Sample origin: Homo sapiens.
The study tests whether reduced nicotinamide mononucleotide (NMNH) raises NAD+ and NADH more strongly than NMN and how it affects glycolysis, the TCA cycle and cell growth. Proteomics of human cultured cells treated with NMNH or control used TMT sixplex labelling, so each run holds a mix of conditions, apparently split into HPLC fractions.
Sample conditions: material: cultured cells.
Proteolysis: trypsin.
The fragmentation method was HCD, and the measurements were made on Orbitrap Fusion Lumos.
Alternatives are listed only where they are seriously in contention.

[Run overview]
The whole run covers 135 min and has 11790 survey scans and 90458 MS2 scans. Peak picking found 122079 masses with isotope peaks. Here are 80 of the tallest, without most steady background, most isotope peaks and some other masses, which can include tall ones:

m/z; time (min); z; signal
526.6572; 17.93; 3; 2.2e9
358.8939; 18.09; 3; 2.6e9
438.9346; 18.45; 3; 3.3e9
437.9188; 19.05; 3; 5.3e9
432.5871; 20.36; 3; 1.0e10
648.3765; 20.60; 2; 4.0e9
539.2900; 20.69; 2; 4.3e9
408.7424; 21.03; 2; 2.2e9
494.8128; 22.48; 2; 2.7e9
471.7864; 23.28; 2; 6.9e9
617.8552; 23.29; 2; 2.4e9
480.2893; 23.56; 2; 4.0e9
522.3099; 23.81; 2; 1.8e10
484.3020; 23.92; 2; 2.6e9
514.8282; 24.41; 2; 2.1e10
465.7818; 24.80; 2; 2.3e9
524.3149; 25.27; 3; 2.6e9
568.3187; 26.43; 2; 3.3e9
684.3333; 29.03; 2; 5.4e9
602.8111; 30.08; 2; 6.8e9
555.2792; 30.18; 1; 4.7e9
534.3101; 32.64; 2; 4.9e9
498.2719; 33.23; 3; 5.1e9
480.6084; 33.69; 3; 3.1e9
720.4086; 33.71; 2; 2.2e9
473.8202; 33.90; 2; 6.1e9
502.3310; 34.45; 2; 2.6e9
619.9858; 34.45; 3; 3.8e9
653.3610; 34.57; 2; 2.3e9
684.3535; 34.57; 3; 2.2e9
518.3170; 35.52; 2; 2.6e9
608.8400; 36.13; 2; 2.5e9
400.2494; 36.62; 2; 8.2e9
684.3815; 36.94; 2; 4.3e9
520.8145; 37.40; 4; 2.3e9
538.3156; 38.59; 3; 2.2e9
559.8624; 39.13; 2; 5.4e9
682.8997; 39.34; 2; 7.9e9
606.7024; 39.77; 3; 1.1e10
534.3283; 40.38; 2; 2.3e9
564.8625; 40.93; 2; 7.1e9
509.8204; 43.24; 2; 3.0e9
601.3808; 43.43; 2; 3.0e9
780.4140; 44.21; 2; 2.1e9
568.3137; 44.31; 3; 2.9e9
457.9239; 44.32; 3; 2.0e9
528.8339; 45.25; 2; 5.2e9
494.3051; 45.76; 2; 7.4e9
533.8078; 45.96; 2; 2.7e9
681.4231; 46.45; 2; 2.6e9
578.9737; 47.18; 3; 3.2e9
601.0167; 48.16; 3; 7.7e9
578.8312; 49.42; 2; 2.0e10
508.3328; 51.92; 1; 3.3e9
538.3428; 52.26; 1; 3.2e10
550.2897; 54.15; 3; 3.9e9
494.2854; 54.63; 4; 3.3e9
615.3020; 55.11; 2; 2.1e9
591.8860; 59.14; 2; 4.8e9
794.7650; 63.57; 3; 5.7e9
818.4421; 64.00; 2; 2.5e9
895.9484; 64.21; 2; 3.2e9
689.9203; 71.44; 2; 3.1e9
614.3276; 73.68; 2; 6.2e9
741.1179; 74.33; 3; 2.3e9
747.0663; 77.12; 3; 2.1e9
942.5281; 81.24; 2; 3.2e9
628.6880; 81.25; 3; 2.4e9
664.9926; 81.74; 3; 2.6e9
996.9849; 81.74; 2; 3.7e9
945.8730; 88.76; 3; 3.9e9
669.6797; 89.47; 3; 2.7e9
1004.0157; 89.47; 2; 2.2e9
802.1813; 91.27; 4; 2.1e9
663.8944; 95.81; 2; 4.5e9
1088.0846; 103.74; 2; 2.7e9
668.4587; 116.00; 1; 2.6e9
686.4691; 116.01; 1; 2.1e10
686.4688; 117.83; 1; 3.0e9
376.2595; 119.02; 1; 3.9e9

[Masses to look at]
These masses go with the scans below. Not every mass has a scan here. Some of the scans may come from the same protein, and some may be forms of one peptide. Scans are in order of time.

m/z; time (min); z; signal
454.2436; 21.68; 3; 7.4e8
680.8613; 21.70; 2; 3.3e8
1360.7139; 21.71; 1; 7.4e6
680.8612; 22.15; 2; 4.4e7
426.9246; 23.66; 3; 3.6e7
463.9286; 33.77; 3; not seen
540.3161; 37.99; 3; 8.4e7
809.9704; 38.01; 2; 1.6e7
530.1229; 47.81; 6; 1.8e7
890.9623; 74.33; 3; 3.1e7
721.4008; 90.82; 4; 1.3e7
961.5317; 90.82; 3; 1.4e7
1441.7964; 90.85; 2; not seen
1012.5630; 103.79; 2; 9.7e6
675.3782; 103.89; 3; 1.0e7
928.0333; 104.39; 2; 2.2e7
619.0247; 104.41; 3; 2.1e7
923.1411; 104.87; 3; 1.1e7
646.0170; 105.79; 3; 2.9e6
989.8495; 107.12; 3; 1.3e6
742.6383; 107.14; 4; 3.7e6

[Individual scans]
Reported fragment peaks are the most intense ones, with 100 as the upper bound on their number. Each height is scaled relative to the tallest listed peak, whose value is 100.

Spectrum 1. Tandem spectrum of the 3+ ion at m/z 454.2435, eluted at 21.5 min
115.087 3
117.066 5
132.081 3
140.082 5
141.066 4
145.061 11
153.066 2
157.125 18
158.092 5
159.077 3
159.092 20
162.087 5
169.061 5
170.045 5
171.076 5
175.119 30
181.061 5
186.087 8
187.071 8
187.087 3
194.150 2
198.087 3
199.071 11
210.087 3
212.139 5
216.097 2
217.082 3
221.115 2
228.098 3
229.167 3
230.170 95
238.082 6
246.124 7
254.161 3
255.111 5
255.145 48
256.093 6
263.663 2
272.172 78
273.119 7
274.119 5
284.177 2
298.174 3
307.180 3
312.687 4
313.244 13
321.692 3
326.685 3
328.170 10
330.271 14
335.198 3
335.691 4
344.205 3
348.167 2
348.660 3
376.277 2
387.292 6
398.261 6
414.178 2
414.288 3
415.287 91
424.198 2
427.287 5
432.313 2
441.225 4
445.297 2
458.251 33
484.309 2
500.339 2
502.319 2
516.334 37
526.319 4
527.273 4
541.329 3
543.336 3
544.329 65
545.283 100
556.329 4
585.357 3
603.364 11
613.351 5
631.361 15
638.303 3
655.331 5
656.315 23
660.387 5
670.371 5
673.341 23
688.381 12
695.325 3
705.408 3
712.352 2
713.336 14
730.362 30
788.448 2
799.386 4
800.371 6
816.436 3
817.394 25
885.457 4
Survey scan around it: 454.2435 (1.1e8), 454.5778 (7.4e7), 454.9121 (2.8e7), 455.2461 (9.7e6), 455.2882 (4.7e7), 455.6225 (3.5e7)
Peaks accounted for: 175.119 (y1), 272.172 (y2), 458.251 (y3), 545.283 (y4), 673.341 (y5), 730.362 (y6), 817.394 (y7), 415.287 (b2), 544.329 (b3), 631.361 (b4), 688.381 (b5), 816.436 (b6), 158.092 (y1-17), 254.161 (y2-18), 255.145 (y2-17), 441.225 (y3-17), 221.115 (y3-17^2), 527.273 (y4-18), 655.331 (y5-18), 656.315 (y5-17), 328.170 (y5-18^2), 712.352 (y6-18), 713.336 (y6-17), 799.386 (y7-18), 800.371 (y7-17), 398.261 (b2-17), 526.319 (b3-18), 263.663 (b3-18^2), 613.351 (b4-18), 307.180 (b4-18^2), 670.371 (b5-18), 335.691 (b5-18^2), 885.457 (b7-18), 330.271 (a1), 387.292 (a2), 516.334 (a3), 603.364 (a4), 660.387 (a5), 788.448 (a6), 117.066 (internal SG-28), 145.061 (internal SG), 159.077 (internal GE-28), 169.061 (internal GE-18), 186.087 (internal GQ), 187.071 (internal GE), 198.087 (internal QS-18), 199.071 (internal ES-18), 216.097 (internal QS), 217.082 (internal ES), 246.124 (internal SW-28), 255.111 (internal SGQ-18), 273.119 (internal SGQ), 274.119 (internal SW), 159.092 (Imm-W), 230.170 (cleaved tag)
Peptide: K(tmt)GESGQSWPR
How sure: 90%
Competing matches: (tmt)-KGESGQSWPR, probability 5%
The fragments leave the site open.
Source protein: Prostaglandin E synthase 3 (PTGES3, Q15185)

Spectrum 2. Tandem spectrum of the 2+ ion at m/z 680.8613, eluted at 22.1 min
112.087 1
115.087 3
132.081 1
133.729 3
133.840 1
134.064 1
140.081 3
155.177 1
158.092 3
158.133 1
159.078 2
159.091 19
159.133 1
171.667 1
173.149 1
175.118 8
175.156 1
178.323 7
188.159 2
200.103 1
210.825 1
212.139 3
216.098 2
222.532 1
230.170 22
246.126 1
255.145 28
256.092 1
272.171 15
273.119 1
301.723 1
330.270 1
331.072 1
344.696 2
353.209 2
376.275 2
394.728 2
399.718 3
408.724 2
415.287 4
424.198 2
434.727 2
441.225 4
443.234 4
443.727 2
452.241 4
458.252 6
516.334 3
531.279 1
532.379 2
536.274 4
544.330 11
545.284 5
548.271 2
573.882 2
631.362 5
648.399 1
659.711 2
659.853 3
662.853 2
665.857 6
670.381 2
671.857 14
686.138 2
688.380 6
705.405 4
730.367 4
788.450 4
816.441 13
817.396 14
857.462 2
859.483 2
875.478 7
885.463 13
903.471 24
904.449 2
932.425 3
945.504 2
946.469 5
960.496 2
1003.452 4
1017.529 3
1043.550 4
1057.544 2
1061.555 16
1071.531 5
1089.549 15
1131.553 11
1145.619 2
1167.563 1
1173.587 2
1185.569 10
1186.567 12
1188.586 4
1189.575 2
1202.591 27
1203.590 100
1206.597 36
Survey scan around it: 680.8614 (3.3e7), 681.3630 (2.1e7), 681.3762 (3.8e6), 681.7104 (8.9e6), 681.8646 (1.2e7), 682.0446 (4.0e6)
Same neutral mass as scan 1, at another charge. A modification may sit on another residue here, which would move the fragments between the two sites. Shared peaks include that scan's b5, b6, y1, y2, y3, y4, y6 and y7.
Peaks accounted for: 175.118 (y1), 272.171 (y2), 458.252 (y3), 545.284 (y4), 730.367 (y6), 817.396 (y7), 1003.452 (y9), 415.287 (b2), 544.330 (b3), 631.362 (b4), 688.380 (b5), 344.696 (b5^2), 816.441 (b6), 408.724 (b6^2), 903.471 (b7), 452.241 (b7^2), 1089.549 (b8), 158.092 (y1-17), 255.145 (y2-17), 441.225 (y3-17), 399.718 (b6-18^2), 885.463 (b7-18), 443.234 (b7-18^2), 443.727 (b7-17^2), 536.274 (b8-18^2), 330.270 (a1), 516.334 (a3), 788.450 (a6), 875.478 (a7), 1061.555 (a8), 671.857 (parent-18^2), 216.098 (internal QS), 273.119 (internal SGQ), 112.087 (Imm-R-17), 159.091 (Imm-W), 230.170 (cleaved tag)
Peptide: (tmt)-KGESGQSWPR
How sure: 65%
Competing matches: K(tmt)GESGQSWPR, probability 30%
The fragments leave the site open.
Source protein: Prostaglandin E synthase 3 (PTGES3, Q15185)

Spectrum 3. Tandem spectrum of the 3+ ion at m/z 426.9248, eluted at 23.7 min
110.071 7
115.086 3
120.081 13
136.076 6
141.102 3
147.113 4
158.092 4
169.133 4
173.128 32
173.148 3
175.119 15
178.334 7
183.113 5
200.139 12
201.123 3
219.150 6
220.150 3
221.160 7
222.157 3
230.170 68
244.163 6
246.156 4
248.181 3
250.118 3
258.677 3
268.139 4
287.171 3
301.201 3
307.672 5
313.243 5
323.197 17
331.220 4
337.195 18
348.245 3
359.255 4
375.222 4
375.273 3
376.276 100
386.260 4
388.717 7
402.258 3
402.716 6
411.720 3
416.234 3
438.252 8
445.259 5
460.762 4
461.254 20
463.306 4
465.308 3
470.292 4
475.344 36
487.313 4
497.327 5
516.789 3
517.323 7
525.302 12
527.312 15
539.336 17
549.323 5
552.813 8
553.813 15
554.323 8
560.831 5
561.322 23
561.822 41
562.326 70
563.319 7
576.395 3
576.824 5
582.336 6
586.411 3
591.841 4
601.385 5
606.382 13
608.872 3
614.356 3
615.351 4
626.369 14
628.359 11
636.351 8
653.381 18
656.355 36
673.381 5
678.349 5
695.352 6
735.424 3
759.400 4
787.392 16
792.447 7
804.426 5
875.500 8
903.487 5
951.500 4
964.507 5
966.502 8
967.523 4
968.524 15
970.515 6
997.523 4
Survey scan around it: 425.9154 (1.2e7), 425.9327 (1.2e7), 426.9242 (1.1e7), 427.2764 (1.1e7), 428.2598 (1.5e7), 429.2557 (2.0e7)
Peaks accounted for: 376.276 (y1), 475.344 (y2), 606.382 (y3), 735.424 (y4), 792.447 (y5), 331.220 (b1), 487.313 (b2), 244.163 (b2^2), 673.381 (b4), 337.195 (b4^2), 804.426 (b5), 402.716 (b5^2), 903.487 (b6), 359.255 (y1-17), 470.292 (b2-17), 527.312 (b3-17), 656.355 (b4-17), 787.392 (b5-17), 875.500 (a6), 230.170 (cleaved tag)
Peptide: (tmt)-TRGEMVK(tmt)
How sure: 99%
Source protein: 2-oxoglutarate dehydrogenase complex component E1 (OGDH, Q02218)

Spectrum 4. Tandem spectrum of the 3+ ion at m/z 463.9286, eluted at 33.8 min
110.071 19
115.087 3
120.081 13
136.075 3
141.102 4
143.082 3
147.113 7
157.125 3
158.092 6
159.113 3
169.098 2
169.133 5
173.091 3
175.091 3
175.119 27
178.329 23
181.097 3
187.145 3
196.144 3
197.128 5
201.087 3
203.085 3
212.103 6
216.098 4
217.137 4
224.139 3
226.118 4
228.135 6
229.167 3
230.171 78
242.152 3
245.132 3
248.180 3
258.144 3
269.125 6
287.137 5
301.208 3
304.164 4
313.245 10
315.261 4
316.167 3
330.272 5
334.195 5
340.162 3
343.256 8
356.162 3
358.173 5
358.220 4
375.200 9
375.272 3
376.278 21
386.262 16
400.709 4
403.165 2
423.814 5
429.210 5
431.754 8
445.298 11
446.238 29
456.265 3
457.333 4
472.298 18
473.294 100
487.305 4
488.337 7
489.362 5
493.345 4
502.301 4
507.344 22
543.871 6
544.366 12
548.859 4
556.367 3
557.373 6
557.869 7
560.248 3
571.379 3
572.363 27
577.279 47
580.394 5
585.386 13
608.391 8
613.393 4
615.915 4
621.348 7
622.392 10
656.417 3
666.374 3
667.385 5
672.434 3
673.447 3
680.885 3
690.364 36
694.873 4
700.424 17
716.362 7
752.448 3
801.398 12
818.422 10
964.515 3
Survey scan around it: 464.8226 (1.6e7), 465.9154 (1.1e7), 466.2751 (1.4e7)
Peaks accounted for: 175.119 (y1), 304.164 (y2), 375.200 (y3), 446.238 (y4), 577.279 (y5), 690.364 (y6), 818.422 (y7), 473.294 (b2), 572.363 (b3), 700.424 (b4), 158.092 (y1-17), 287.137 (y2-17), 358.173 (y3-17), 429.210 (y4-17), 560.248 (y5-17), 801.398 (y7-17), 400.709 (y7-18^2), 456.265 (b2-17), 445.298 (a2), 544.366 (a3), 115.087 (internal AA-28), 143.082 (internal AA), 173.091 (internal AE-28), 175.091 (internal MA-28), 201.087 (internal AE), 203.085 (internal MA), 217.137 (internal LM-28), 228.135 (internal VQ), 242.152 (internal QL), 245.132 (internal LM), 403.165 (internal MAAE), 457.333 (internal K(tmt)V), 230.171 (cleaved tag)
Peptide: DK(tmt)VQLMAAER
How sure: 99%
Source protein: E3 ubiquitin-protein ligase BRE1B (RNF40, O75150)

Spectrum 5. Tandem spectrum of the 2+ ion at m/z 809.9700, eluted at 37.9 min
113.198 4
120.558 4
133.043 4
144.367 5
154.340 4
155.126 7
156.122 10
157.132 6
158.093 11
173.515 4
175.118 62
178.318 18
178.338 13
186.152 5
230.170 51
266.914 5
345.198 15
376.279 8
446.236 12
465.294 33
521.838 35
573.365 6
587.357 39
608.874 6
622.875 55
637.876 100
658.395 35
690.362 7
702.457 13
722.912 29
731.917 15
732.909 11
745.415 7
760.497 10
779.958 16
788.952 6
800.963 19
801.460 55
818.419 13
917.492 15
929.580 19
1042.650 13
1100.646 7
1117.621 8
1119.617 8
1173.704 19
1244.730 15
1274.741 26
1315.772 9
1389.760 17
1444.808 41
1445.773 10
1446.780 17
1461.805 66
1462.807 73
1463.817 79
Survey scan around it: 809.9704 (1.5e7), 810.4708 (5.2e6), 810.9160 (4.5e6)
Compared with scan 4, the neutral mass is about 229.16 Da heavier. Recurring here: scan 4's y1, y4, y6 and y7. Moved by the same mass: that scan's b2 to 702.457, b4 to 929.580.
Peaks accounted for: 175.118 (y1), 446.236 (y4), 690.362 (y6), 818.419 (y7), 917.492 (y8), 1274.741 (y9), 637.876 (y9^2), 345.198 (b1), 702.457 (b2), 929.580 (b4), 1042.650 (b5), 521.838 (b5^2), 1173.704 (b6), 587.357 (b6^2), 1244.730 (b7), 622.875 (b7^2), 1315.772 (b8), 658.395 (b8^2), 1444.808 (b9), 722.912 (b9^2), 158.093 (y1-17), 800.963 (parent-18^2), 801.460 (parent-17^2), 230.170 (cleaved tag)
Peptide: (tmt)-DK(tmt)VQLMAAER
How sure: 99%
Source protein: E3 ubiquitin-protein ligase BRE1B (RNF40, O75150)

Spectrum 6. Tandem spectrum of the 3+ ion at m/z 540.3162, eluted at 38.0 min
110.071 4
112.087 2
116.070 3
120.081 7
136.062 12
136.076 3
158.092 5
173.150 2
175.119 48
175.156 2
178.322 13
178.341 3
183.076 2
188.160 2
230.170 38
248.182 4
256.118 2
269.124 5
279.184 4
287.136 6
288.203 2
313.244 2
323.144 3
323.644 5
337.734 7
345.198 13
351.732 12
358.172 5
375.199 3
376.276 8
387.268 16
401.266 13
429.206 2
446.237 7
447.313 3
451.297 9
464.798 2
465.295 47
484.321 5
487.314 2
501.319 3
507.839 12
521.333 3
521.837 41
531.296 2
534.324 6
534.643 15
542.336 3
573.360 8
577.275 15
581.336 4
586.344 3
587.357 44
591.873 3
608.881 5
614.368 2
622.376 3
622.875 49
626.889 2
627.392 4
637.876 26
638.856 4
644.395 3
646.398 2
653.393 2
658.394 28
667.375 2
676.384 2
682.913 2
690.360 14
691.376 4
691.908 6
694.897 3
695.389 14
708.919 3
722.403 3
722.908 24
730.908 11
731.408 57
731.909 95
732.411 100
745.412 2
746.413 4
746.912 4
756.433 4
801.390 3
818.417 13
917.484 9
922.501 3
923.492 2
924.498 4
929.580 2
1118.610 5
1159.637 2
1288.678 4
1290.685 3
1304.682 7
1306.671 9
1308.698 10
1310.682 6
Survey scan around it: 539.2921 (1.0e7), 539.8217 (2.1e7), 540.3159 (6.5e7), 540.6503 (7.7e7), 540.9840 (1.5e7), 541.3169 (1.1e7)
The same neutral mass as scan 5, at another charge and at about the same time. The peaks in common include scan 5's b8^2, b9^2, y1, y4, y6, y7, y8 and y9^2.
Peaks accounted for: 175.119 (y1), 375.199 (y3), 446.237 (y4), 577.275 (y5), 690.360 (y6), 818.417 (y7), 917.484 (y8), 637.876 (y9^2), 345.198 (b1), 351.732 (b2^2), 401.266 (b3^2), 929.580 (b4), 465.295 (b4^2), 521.837 (b5^2), 587.357 (b6^2), 622.875 (b7^2), 658.394 (b8^2), 722.908 (b9^2), 158.092 (y1-17), 287.136 (y2-17), 358.172 (y3-17), 429.206 (y4-17), 801.390 (y7-17), 614.368 (b7-17^2), 534.643 (parent-17^3), 112.087 (Imm-R-17), 230.170 (cleaved tag)
Peptide: (tmt)-DK(tmt)VQLMAAER
How sure: 99%
Source protein: E3 ubiquitin-protein ligase BRE1B (RNF40, O75150)

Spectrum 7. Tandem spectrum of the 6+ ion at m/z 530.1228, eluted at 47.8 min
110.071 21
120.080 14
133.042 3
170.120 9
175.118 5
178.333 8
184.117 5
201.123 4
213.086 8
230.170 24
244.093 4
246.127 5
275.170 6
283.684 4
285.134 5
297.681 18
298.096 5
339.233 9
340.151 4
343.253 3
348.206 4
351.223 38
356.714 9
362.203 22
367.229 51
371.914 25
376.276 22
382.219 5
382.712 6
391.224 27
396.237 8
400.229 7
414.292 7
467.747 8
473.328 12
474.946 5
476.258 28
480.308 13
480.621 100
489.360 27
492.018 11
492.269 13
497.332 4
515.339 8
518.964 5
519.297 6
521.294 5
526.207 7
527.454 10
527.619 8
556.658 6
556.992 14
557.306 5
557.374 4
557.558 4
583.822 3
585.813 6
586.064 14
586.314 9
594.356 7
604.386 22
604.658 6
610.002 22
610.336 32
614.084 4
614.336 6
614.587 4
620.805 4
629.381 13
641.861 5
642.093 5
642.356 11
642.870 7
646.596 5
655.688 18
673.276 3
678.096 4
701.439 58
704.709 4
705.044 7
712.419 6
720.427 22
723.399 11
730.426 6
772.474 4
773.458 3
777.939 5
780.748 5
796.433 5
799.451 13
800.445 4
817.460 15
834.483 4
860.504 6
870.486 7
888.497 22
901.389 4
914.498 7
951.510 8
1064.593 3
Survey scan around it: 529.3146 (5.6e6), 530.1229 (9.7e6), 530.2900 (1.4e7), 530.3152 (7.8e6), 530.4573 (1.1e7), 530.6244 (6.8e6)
Peaks accounted for: 175.118 (y1), 371.914 (y5^3), 720.427 (y8^2), 480.621 (y8^3), 777.939 (y9^2), 518.964 (y9^3), 834.483 (y10^2), 556.658 (y10^3), 914.498 (y11^2), 610.002 (y11^3), 655.688 (y12^3), 704.709 (y13^3), 780.748 (y15^3), 367.229 (b1), 184.117 (b1^2), 594.356 (b3), 297.681 (b3^2), 723.399 (b4), 362.203 (b4^2), 951.510 (b6), 476.258 (b6^2), 1064.593 (b7), 467.747 (b6-17^2), 339.233 (a1), 526.207 (internal HC(cam)ID), 110.071 (Imm-H), 120.080 (Imm-F), 133.042 (Imm-C(cam)), 230.170 (cleaved tag), 519.297 (y9^3+i), 610.336 (y11^3+i), 705.044 (y13^3+i)
Peptide: (tmt)-HLNEIDLFHC(cam)IDPNDSK(tmt)HK(tmt)R
How sure: 99%
Source protein: Prostaglandin E synthase 3 (PTGES3, Q15185)

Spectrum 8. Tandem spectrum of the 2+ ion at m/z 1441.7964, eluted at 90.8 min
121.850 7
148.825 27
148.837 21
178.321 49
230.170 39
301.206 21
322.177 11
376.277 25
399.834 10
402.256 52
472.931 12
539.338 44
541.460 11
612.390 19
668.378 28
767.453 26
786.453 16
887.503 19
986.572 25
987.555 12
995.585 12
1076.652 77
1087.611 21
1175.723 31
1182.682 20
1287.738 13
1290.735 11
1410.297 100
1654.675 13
Peaks accounted for: 376.277 (y1), 539.338 (y2), 668.378 (y3), 767.453 (y4), 1076.652 (y7), 1175.723 (y8), 1290.735 (y9), 301.206 (b1), 402.256 (b2), 612.390 (b4), 786.453 (b6), 887.503 (b7), 986.572 (b8), 1087.611 (b9), 1287.738 (b11), 1182.682 (b10-18), 230.170 (cleaved tag)
Peptide: (tmt)-ATPLSSTVTLSM(ox)SADVPLVVEYK(tmt)
How sure: 99%
Source protein: Proliferating cell nuclear antigen (PCNA, P12004)

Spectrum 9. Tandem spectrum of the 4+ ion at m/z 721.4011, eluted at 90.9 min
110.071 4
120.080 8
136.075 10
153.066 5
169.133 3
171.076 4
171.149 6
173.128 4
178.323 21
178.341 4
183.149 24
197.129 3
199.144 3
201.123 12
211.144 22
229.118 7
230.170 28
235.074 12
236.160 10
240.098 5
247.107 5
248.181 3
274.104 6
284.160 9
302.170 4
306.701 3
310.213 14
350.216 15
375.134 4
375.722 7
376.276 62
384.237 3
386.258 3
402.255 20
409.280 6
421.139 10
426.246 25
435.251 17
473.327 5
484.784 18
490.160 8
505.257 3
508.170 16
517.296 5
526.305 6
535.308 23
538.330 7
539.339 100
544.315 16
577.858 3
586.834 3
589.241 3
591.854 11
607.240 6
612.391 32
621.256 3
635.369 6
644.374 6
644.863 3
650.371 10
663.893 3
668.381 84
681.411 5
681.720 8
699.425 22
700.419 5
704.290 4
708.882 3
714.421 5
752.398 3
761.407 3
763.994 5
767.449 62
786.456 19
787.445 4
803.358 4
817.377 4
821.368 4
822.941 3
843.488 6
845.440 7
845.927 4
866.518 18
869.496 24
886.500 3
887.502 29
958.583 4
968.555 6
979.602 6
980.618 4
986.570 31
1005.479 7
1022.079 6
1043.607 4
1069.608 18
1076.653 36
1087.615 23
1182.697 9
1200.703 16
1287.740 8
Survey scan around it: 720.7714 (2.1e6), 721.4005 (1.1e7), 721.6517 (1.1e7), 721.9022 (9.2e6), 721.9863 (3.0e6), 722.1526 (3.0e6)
Same neutral mass as scan 8, at another charge and at about the same time. Recurring here: scan 8's b8, b9, b11, y1, y2, y3, y4 and y7.
Peaks accounted for: 376.276 (y1), 539.339 (y2), 668.381 (y3), 767.449 (y4), 866.518 (y5), 979.602 (y6), 1076.653 (y7), 402.255 (b2), 612.391 (b4), 699.425 (b5), 786.456 (b6), 887.502 (b7), 986.570 (b8), 1087.615 (b9), 1200.703 (b10), 1287.740 (b11), 650.371 (y3-18), 681.411 (b5-18), 869.496 (b7-18), 968.555 (b8-18), 1069.608 (b9-18), 1182.697 (b10-18), 958.583 (a8), 169.133 (internal VP-28), 171.149 (internal VV-28), 173.128 (internal LS-28), 183.149 (internal PL-28), 197.129 (internal VP), 199.144 (internal VV), 201.123 (internal LS), 211.144 (internal PL), 229.118 (internal VE), 235.074 (internal SM(ox)), 274.104 (internal SAD), 284.160 (internal TVT-18), 302.170 (internal TVT), 310.213 (internal VPL), 409.280 (internal VPLV), 421.139 (internal M(ox)SAD), 136.075 (Imm-Y), 230.170 (cleaved tag)
Peptide: (tmt)-ATPLSSTVTLSM(ox)SADVPLVVEYK(tmt)
How sure: 99%
Source protein: Proliferating cell nuclear antigen (PCNA, P12004)

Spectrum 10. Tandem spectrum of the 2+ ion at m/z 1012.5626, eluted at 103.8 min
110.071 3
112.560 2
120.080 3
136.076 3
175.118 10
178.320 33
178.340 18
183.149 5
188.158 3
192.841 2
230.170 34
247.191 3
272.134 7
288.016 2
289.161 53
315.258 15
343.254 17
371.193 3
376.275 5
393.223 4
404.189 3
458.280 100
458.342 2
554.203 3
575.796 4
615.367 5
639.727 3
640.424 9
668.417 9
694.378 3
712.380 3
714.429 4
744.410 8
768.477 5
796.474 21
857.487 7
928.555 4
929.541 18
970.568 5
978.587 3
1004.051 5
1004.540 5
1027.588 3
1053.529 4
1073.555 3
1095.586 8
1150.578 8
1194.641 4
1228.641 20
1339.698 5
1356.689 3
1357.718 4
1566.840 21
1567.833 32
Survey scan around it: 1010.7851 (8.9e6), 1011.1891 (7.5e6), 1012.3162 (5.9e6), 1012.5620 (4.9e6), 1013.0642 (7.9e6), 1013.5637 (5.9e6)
Peaks accounted for: 175.118 (y1), 289.161 (y2), 404.189 (y3), 929.541 (y8), 1228.641 (y11), 1566.840 (y14), 343.254 (b1), 458.280 (b2), 668.417 (b4), 796.474 (b5), 1095.586 (b8), 272.134 (y2-17), 315.258 (a1), 640.424 (a4), 768.477 (a5), 1004.051 (parent-17^2), 230.170 (cleaved tag), 1567.833 (y14+i)
Peptide: (tmt)-LDPIQPSDVLSLLDNR
How sure: 99%
Source protein: Sulfhydryl oxidase 2 (QSOX2, Q6ZRP7)

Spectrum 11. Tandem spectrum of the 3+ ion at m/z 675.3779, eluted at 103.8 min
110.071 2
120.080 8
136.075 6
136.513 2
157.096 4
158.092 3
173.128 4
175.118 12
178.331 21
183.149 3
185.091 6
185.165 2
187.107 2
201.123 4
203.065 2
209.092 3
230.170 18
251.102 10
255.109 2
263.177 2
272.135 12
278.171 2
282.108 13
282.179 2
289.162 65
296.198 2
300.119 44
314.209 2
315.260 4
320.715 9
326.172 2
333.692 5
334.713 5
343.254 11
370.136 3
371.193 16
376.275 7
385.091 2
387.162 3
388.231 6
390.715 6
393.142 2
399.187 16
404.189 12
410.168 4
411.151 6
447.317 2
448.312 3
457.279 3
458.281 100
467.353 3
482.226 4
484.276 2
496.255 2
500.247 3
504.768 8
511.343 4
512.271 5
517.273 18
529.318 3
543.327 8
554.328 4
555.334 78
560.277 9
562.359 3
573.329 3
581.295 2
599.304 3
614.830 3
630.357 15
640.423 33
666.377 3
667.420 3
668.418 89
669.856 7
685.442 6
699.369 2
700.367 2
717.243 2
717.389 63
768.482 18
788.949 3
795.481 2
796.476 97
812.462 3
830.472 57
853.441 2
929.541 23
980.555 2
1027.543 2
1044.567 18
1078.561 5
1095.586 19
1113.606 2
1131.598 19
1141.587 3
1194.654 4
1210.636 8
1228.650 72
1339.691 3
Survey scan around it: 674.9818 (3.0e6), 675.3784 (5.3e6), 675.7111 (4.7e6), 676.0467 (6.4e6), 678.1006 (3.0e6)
Same neutral mass as scan 10, at another charge and at about the same time. The peaks in common include that scan's b4, b5, b8, y1, y2, y3, y8 and y11.
Peaks accounted for: 175.118 (y1), 289.162 (y2), 404.189 (y3), 517.273 (y4), 630.357 (y5), 717.389 (y6), 830.472 (y7), 929.541 (y8), 1044.567 (y9), 1131.598 (y10), 1228.650 (y11), 614.830 (y11^2), 343.254 (b1), 458.281 (b2), 555.334 (b3), 668.418 (b4), 796.476 (b5), 980.555 (b7), 1095.586 (b8), 1194.654 (b9), 158.092 (y1-17), 272.135 (y2-17), 387.162 (y3-17), 500.247 (y4-17), 700.367 (y6-17), 812.462 (y7-18), 1027.543 (y9-17), 1210.636 (y11-18), 1339.691 (y12-17), 669.856 (y12-18^2), 1078.561 (b8-17), 315.260 (a1), 640.423 (a4), 768.482 (a5), 157.096 (internal PS-28), 173.128 (internal LS-28), 185.091 (internal PS), 201.123 (internal LS), 203.065 (internal SD), 282.108 (internal PSD-18), 296.198 (internal LSL-18), 300.119 (internal PSD), 314.209 (internal LSL), 326.172 (internal DPI), 399.187 (internal PSDV), 512.271 (internal PSDVL), 599.304 (internal PSDVLS), 230.170 (cleaved tag)
Peptide: (tmt)-LDPIQPSDVLSLLDNR
How sure: 99%
Source protein: Sulfhydryl oxidase 2 (QSOX2, Q6ZRP7)

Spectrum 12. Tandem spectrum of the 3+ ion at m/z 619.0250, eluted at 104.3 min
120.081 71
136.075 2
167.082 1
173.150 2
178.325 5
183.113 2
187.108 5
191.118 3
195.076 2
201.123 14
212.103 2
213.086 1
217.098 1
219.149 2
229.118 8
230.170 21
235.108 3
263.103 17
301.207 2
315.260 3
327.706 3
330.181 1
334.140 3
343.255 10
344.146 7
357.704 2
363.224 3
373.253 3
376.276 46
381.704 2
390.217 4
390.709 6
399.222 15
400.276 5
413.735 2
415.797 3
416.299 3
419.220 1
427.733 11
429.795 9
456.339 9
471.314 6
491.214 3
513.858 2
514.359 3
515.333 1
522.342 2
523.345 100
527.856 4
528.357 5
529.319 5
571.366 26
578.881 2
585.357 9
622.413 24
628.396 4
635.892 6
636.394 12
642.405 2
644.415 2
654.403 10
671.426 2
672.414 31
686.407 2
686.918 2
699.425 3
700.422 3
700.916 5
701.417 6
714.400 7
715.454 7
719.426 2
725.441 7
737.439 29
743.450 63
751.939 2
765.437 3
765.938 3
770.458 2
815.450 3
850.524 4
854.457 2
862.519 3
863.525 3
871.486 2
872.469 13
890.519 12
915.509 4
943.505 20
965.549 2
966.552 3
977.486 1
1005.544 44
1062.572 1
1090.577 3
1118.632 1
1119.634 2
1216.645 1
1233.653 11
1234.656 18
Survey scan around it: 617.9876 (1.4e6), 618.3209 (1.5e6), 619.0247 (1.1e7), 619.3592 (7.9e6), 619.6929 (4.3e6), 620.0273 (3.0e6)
Peaks accounted for: 376.276 (y1), 523.345 (y2), 622.413 (y3), 737.439 (y4), 850.524 (y5), 965.549 (y6), 343.255 (b1), 456.339 (b2), 571.366 (b3), 672.414 (b4), 743.450 (b5), 890.519 (b6), 1005.544 (b7), 1118.632 (b8), 1233.653 (b9), 719.426 (y4-18), 654.403 (b4-18), 725.441 (b5-18), 315.260 (a1), 644.415 (a4), 715.454 (a5), 862.519 (a6), 201.123 (internal LD-28), 229.118 (internal LD), 235.108 (internal FD-28), 263.103 (internal FD), 334.140 (internal AFD), 344.146 (internal DLD), 491.214 (internal FDLD), 120.081 (Imm-F), 230.170 (cleaved tag), 863.525 (a6+i), 966.552 (y6+i), 1119.634 (b8+i)
Peptide: (tmt)-LLDTAFDLDVFK(tmt)
How sure: 99%
Source protein: 2-oxoglutarate dehydrogenase complex component E1 (OGDH, Q02218)

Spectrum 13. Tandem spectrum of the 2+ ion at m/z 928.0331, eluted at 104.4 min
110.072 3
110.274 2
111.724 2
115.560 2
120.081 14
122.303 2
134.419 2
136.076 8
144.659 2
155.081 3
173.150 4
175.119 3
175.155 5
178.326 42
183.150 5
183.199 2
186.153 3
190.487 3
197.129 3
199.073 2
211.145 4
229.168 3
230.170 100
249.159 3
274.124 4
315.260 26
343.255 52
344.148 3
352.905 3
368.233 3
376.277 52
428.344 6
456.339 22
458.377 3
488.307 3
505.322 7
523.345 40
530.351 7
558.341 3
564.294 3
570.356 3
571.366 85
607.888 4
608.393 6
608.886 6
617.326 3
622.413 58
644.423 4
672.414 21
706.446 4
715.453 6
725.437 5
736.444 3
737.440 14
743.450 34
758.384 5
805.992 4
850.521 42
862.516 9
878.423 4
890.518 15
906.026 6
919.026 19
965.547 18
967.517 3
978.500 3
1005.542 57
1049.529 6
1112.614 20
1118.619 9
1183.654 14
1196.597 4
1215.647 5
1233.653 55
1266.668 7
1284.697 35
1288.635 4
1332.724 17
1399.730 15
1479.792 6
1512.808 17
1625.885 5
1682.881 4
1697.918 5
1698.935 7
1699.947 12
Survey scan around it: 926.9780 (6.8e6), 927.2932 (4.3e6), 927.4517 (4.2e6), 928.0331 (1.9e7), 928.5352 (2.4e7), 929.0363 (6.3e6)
The same neutral mass as scan 12, at another charge and at about the same time. The peaks in common include scan 12's b8, b9, y1, y2, y3, y4, y5 and y6.
Peaks accounted for: 376.277 (y1), 523.345 (y2), 622.413 (y3), 737.440 (y4), 850.521 (y5), 965.547 (y6), 1112.614 (y7), 1183.654 (y8), 1284.697 (y9), 1399.730 (y10), 1512.808 (y11), 343.255 (b1), 456.339 (b2), 571.366 (b3), 672.414 (b4), 743.450 (b5), 890.518 (b6), 1005.542 (b7), 1118.619 (b8), 1233.653 (b9), 1332.724 (b10), 1479.792 (b11), 725.437 (b5-18), 1215.647 (b9-18), 315.260 (a1), 428.344 (a2), 715.453 (a5), 919.026 (parent-18^2), 120.081 (Imm-F), 230.170 (cleaved tag)
Peptide: (tmt)-LLDTAFDLDVFK(tmt)
How sure: 99%
Source protein: 2-oxoglutarate dehydrogenase complex component E1 (OGDH, Q02218)

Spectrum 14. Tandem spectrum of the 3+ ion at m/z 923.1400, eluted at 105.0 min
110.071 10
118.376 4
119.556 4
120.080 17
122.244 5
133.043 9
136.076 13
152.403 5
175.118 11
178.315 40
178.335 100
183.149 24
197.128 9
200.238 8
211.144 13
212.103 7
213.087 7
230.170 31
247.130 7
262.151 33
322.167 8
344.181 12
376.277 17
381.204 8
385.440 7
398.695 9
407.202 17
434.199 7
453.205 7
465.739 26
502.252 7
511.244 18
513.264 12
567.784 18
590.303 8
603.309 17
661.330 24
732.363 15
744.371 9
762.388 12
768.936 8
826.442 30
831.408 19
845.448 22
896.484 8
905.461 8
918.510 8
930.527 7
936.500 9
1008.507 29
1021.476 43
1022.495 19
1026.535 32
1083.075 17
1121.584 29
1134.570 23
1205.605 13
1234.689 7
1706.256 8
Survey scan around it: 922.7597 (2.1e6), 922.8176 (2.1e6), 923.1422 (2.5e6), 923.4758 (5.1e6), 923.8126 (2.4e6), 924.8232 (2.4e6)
Peaks accounted for: 175.118 (y1), 262.151 (y2), 434.199 (y4), 732.363 (y7), 845.448 (y8), 1008.507 (y9), 1121.584 (y10), 1234.689 (y11), 590.303 (b4), 661.330 (b5), 762.388 (b6), 1021.476 (b8), 1134.570 (b9), 1205.605 (b10), 322.167 (y6-18^2), 744.371 (b6-18), 133.043 (Imm-C(cam)), 136.076 (Imm-Y), 230.170 (cleaved tag)
Peptide: (tmt)-DGSTATC(cam)VLAVDNILYIANLGDSR
How sure: 99%
Source protein: Integrin-linked kinase-associated serine/threonine phosphatase 2C (ILKAP, Q9H0C8)

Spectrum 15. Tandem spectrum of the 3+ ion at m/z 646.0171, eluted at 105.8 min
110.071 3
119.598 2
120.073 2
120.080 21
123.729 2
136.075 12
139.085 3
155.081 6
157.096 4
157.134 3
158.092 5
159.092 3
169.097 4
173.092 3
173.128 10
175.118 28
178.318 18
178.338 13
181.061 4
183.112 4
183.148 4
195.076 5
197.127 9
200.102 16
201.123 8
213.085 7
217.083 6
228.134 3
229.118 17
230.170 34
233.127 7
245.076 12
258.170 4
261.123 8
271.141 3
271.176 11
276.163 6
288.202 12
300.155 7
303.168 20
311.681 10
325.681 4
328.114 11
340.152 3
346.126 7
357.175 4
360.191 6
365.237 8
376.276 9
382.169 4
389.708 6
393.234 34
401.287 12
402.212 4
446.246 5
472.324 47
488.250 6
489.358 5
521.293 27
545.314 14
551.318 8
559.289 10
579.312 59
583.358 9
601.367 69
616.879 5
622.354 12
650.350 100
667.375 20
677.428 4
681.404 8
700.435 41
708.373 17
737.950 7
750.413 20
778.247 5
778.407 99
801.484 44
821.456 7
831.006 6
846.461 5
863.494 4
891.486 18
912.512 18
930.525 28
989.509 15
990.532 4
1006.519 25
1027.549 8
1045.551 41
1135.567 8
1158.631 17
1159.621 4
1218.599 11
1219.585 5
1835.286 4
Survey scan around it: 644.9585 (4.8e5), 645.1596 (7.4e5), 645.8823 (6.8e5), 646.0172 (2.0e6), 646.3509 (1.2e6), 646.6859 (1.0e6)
Peaks accounted for: 175.118 (y1), 288.202 (y2), 401.287 (y3), 472.324 (y4), 601.367 (y5), 700.435 (y6), 801.484 (y7), 930.525 (y8), 1045.551 (y9), 1158.631 (y10), 393.234 (b1), 579.312 (b2), 650.350 (b3), 778.407 (b4), 891.486 (b5), 1006.519 (b6), 1135.567 (b7), 158.092 (y1-17), 271.176 (y2-17), 583.358 (y5-18), 912.512 (y8-18), 1027.549 (y9-18), 1218.599 (b8-18), 1219.585 (b8-17), 365.237 (a1), 551.318 (a2), 622.354 (a3), 750.413 (a4), 863.494 (a5), 173.128 (internal TV-28), 183.112 (internal TV-18), 200.102 (internal AQ), 201.123 (internal TV), 217.083 (internal DE-28), 229.118 (internal LD), 245.076 (internal DE), 300.155 (internal VEA), 328.114 (internal DET-18), 346.126 (internal DET), 357.175 (internal QLD), 136.075 (Imm-Y), 159.092 (Imm-W), 230.170 (cleaved tag)
Peptide: (tmt)-YWAQLDETVEALLR
How sure: 99%
Source protein: E3 ubiquitin-protein ligase BRE1B (RNF40, O75150)

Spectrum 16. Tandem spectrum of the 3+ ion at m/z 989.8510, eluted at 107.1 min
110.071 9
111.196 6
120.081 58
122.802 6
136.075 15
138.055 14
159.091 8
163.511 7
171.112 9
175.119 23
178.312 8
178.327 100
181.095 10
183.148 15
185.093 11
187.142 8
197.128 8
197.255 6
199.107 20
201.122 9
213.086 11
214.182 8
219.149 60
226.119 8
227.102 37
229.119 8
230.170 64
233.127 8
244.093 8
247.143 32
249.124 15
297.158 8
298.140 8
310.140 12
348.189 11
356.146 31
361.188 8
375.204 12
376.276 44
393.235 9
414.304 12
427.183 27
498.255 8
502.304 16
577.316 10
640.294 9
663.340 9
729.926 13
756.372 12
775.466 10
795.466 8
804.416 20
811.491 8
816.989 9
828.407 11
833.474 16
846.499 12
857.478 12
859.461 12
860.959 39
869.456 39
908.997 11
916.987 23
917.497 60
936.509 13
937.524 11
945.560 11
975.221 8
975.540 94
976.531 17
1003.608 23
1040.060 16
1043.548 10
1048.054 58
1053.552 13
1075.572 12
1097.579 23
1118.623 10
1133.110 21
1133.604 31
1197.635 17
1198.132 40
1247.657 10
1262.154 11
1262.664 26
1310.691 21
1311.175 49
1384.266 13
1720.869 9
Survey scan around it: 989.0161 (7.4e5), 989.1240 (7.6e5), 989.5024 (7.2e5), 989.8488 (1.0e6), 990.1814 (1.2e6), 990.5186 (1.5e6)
Peaks accounted for: 175.119 (y1), 1003.608 (y6), 502.304 (y6^2), 1118.623 (y7), 1247.657 (y8), 804.416 (y11^2), 860.959 (y12^2), 917.497 (y13^2), 1048.054 (y15^2), 1097.579 (y16^2), 1133.110 (y17^2), 1197.635 (y18^2), 1262.154 (y19^2), 1310.691 (y20^2), 247.143 (b2), 348.189 (b3), 1720.869 (b15), 908.997 (y13-17^2), 219.149 (a2), 356.146 (internal PEE), 361.188 (internal VNF), 375.204 (internal NFI), 427.183 (internal PEEA), 640.294 (internal PEEAVN), 120.081 (Imm-F), 230.170 (cleaved tag), 1133.604 (y17^2+i), 1198.132 (y18^2+i), 1262.664 (y19^2+i)
Peptide: VFTPEEAVNFILSC(cam)LEDEK(tmt)IQTR
How sure: 99%
Source protein: Integrin-linked kinase-associated serine/threonine phosphatase 2C (ILKAP, Q9H0C8)

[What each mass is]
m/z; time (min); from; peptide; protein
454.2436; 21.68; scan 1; K(tmt)GESGQSWPR (site uncertain); PTGES3
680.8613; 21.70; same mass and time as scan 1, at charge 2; K(tmt)GESGQSWPR (site uncertain); PTGES3
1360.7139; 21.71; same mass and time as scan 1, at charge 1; K(tmt)GESGQSWPR (site uncertain); PTGES3
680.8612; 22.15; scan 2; (tmt)-KGESGQSWPR (site uncertain); PTGES3
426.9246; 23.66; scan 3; (tmt)-TRGEMVK(tmt); OGDH
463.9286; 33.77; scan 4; DK(tmt)VQLMAAER; RNF40
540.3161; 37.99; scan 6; (tmt)-DK(tmt)VQLMAAER; RNF40
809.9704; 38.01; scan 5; (tmt)-DK(tmt)VQLMAAER; RNF40
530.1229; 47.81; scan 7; (tmt)-HLNEIDLFHC(cam)IDPNDSK(tmt)HK(tmt)R; PTGES3
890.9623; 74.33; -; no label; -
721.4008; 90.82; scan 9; (tmt)-ATPLSSTVTLSM(ox)SADVPLVVEYK(tmt); PCNA
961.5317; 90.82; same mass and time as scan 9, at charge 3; (tmt)-ATPLSSTVTLSM(ox)SADVPLVVEYK(tmt); PCNA
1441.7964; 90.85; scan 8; (tmt)-ATPLSSTVTLSM(ox)SADVPLVVEYK(tmt); PCNA
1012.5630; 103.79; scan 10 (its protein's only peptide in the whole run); (tmt)-LDPIQPSDVLSLLDNR; QSOX2 (rests on one peptide)
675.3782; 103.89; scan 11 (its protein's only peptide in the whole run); (tmt)-LDPIQPSDVLSLLDNR; QSOX2 (rests on one peptide)
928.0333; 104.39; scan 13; (tmt)-LLDTAFDLDVFK(tmt); OGDH
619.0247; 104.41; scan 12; (tmt)-LLDTAFDLDVFK(tmt); OGDH
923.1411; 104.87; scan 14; (tmt)-DGSTATC(cam)VLAVDNILYIANLGDSR; ILKAP
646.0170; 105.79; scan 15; (tmt)-YWAQLDETVEALLR; RNF40
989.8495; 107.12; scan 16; VFTPEEAVNFILSC(cam)LEDEK(tmt)IQTR; ILKAP
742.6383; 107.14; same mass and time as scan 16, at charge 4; VFTPEEAVNFILSC(cam)LEDEK(tmt)IQTR; ILKAP

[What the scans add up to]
- Scans 1, 2 and 7: 2 peptides of Prostaglandin E synthase 3 (PTGES3, Q15185). These scans cover residues 49-68 and 79-88 of its 160 residues.
- Scans 3, 12 and 13: 2 peptides of 2-oxoglutarate dehydrogenase complex component E1 (OGDH, Q02218). These scans cover residues 641-647 and 1009-1020 of its 1023 residues.
- Scans 4, 5, 6 and 15: 2 peptides of E3 ubiquitin-protein ligase BRE1B (RNF40, O75150). These scans cover residues 97-110 and 685-694 of its 1001 residues.
- Scans 14 and 16: 2 peptides of Integrin-linked kinase-associated serine/threonine phosphatase 2C (ILKAP, Q9H0C8). These scans cover residues 215-238 and 331-353 of its 392 residues.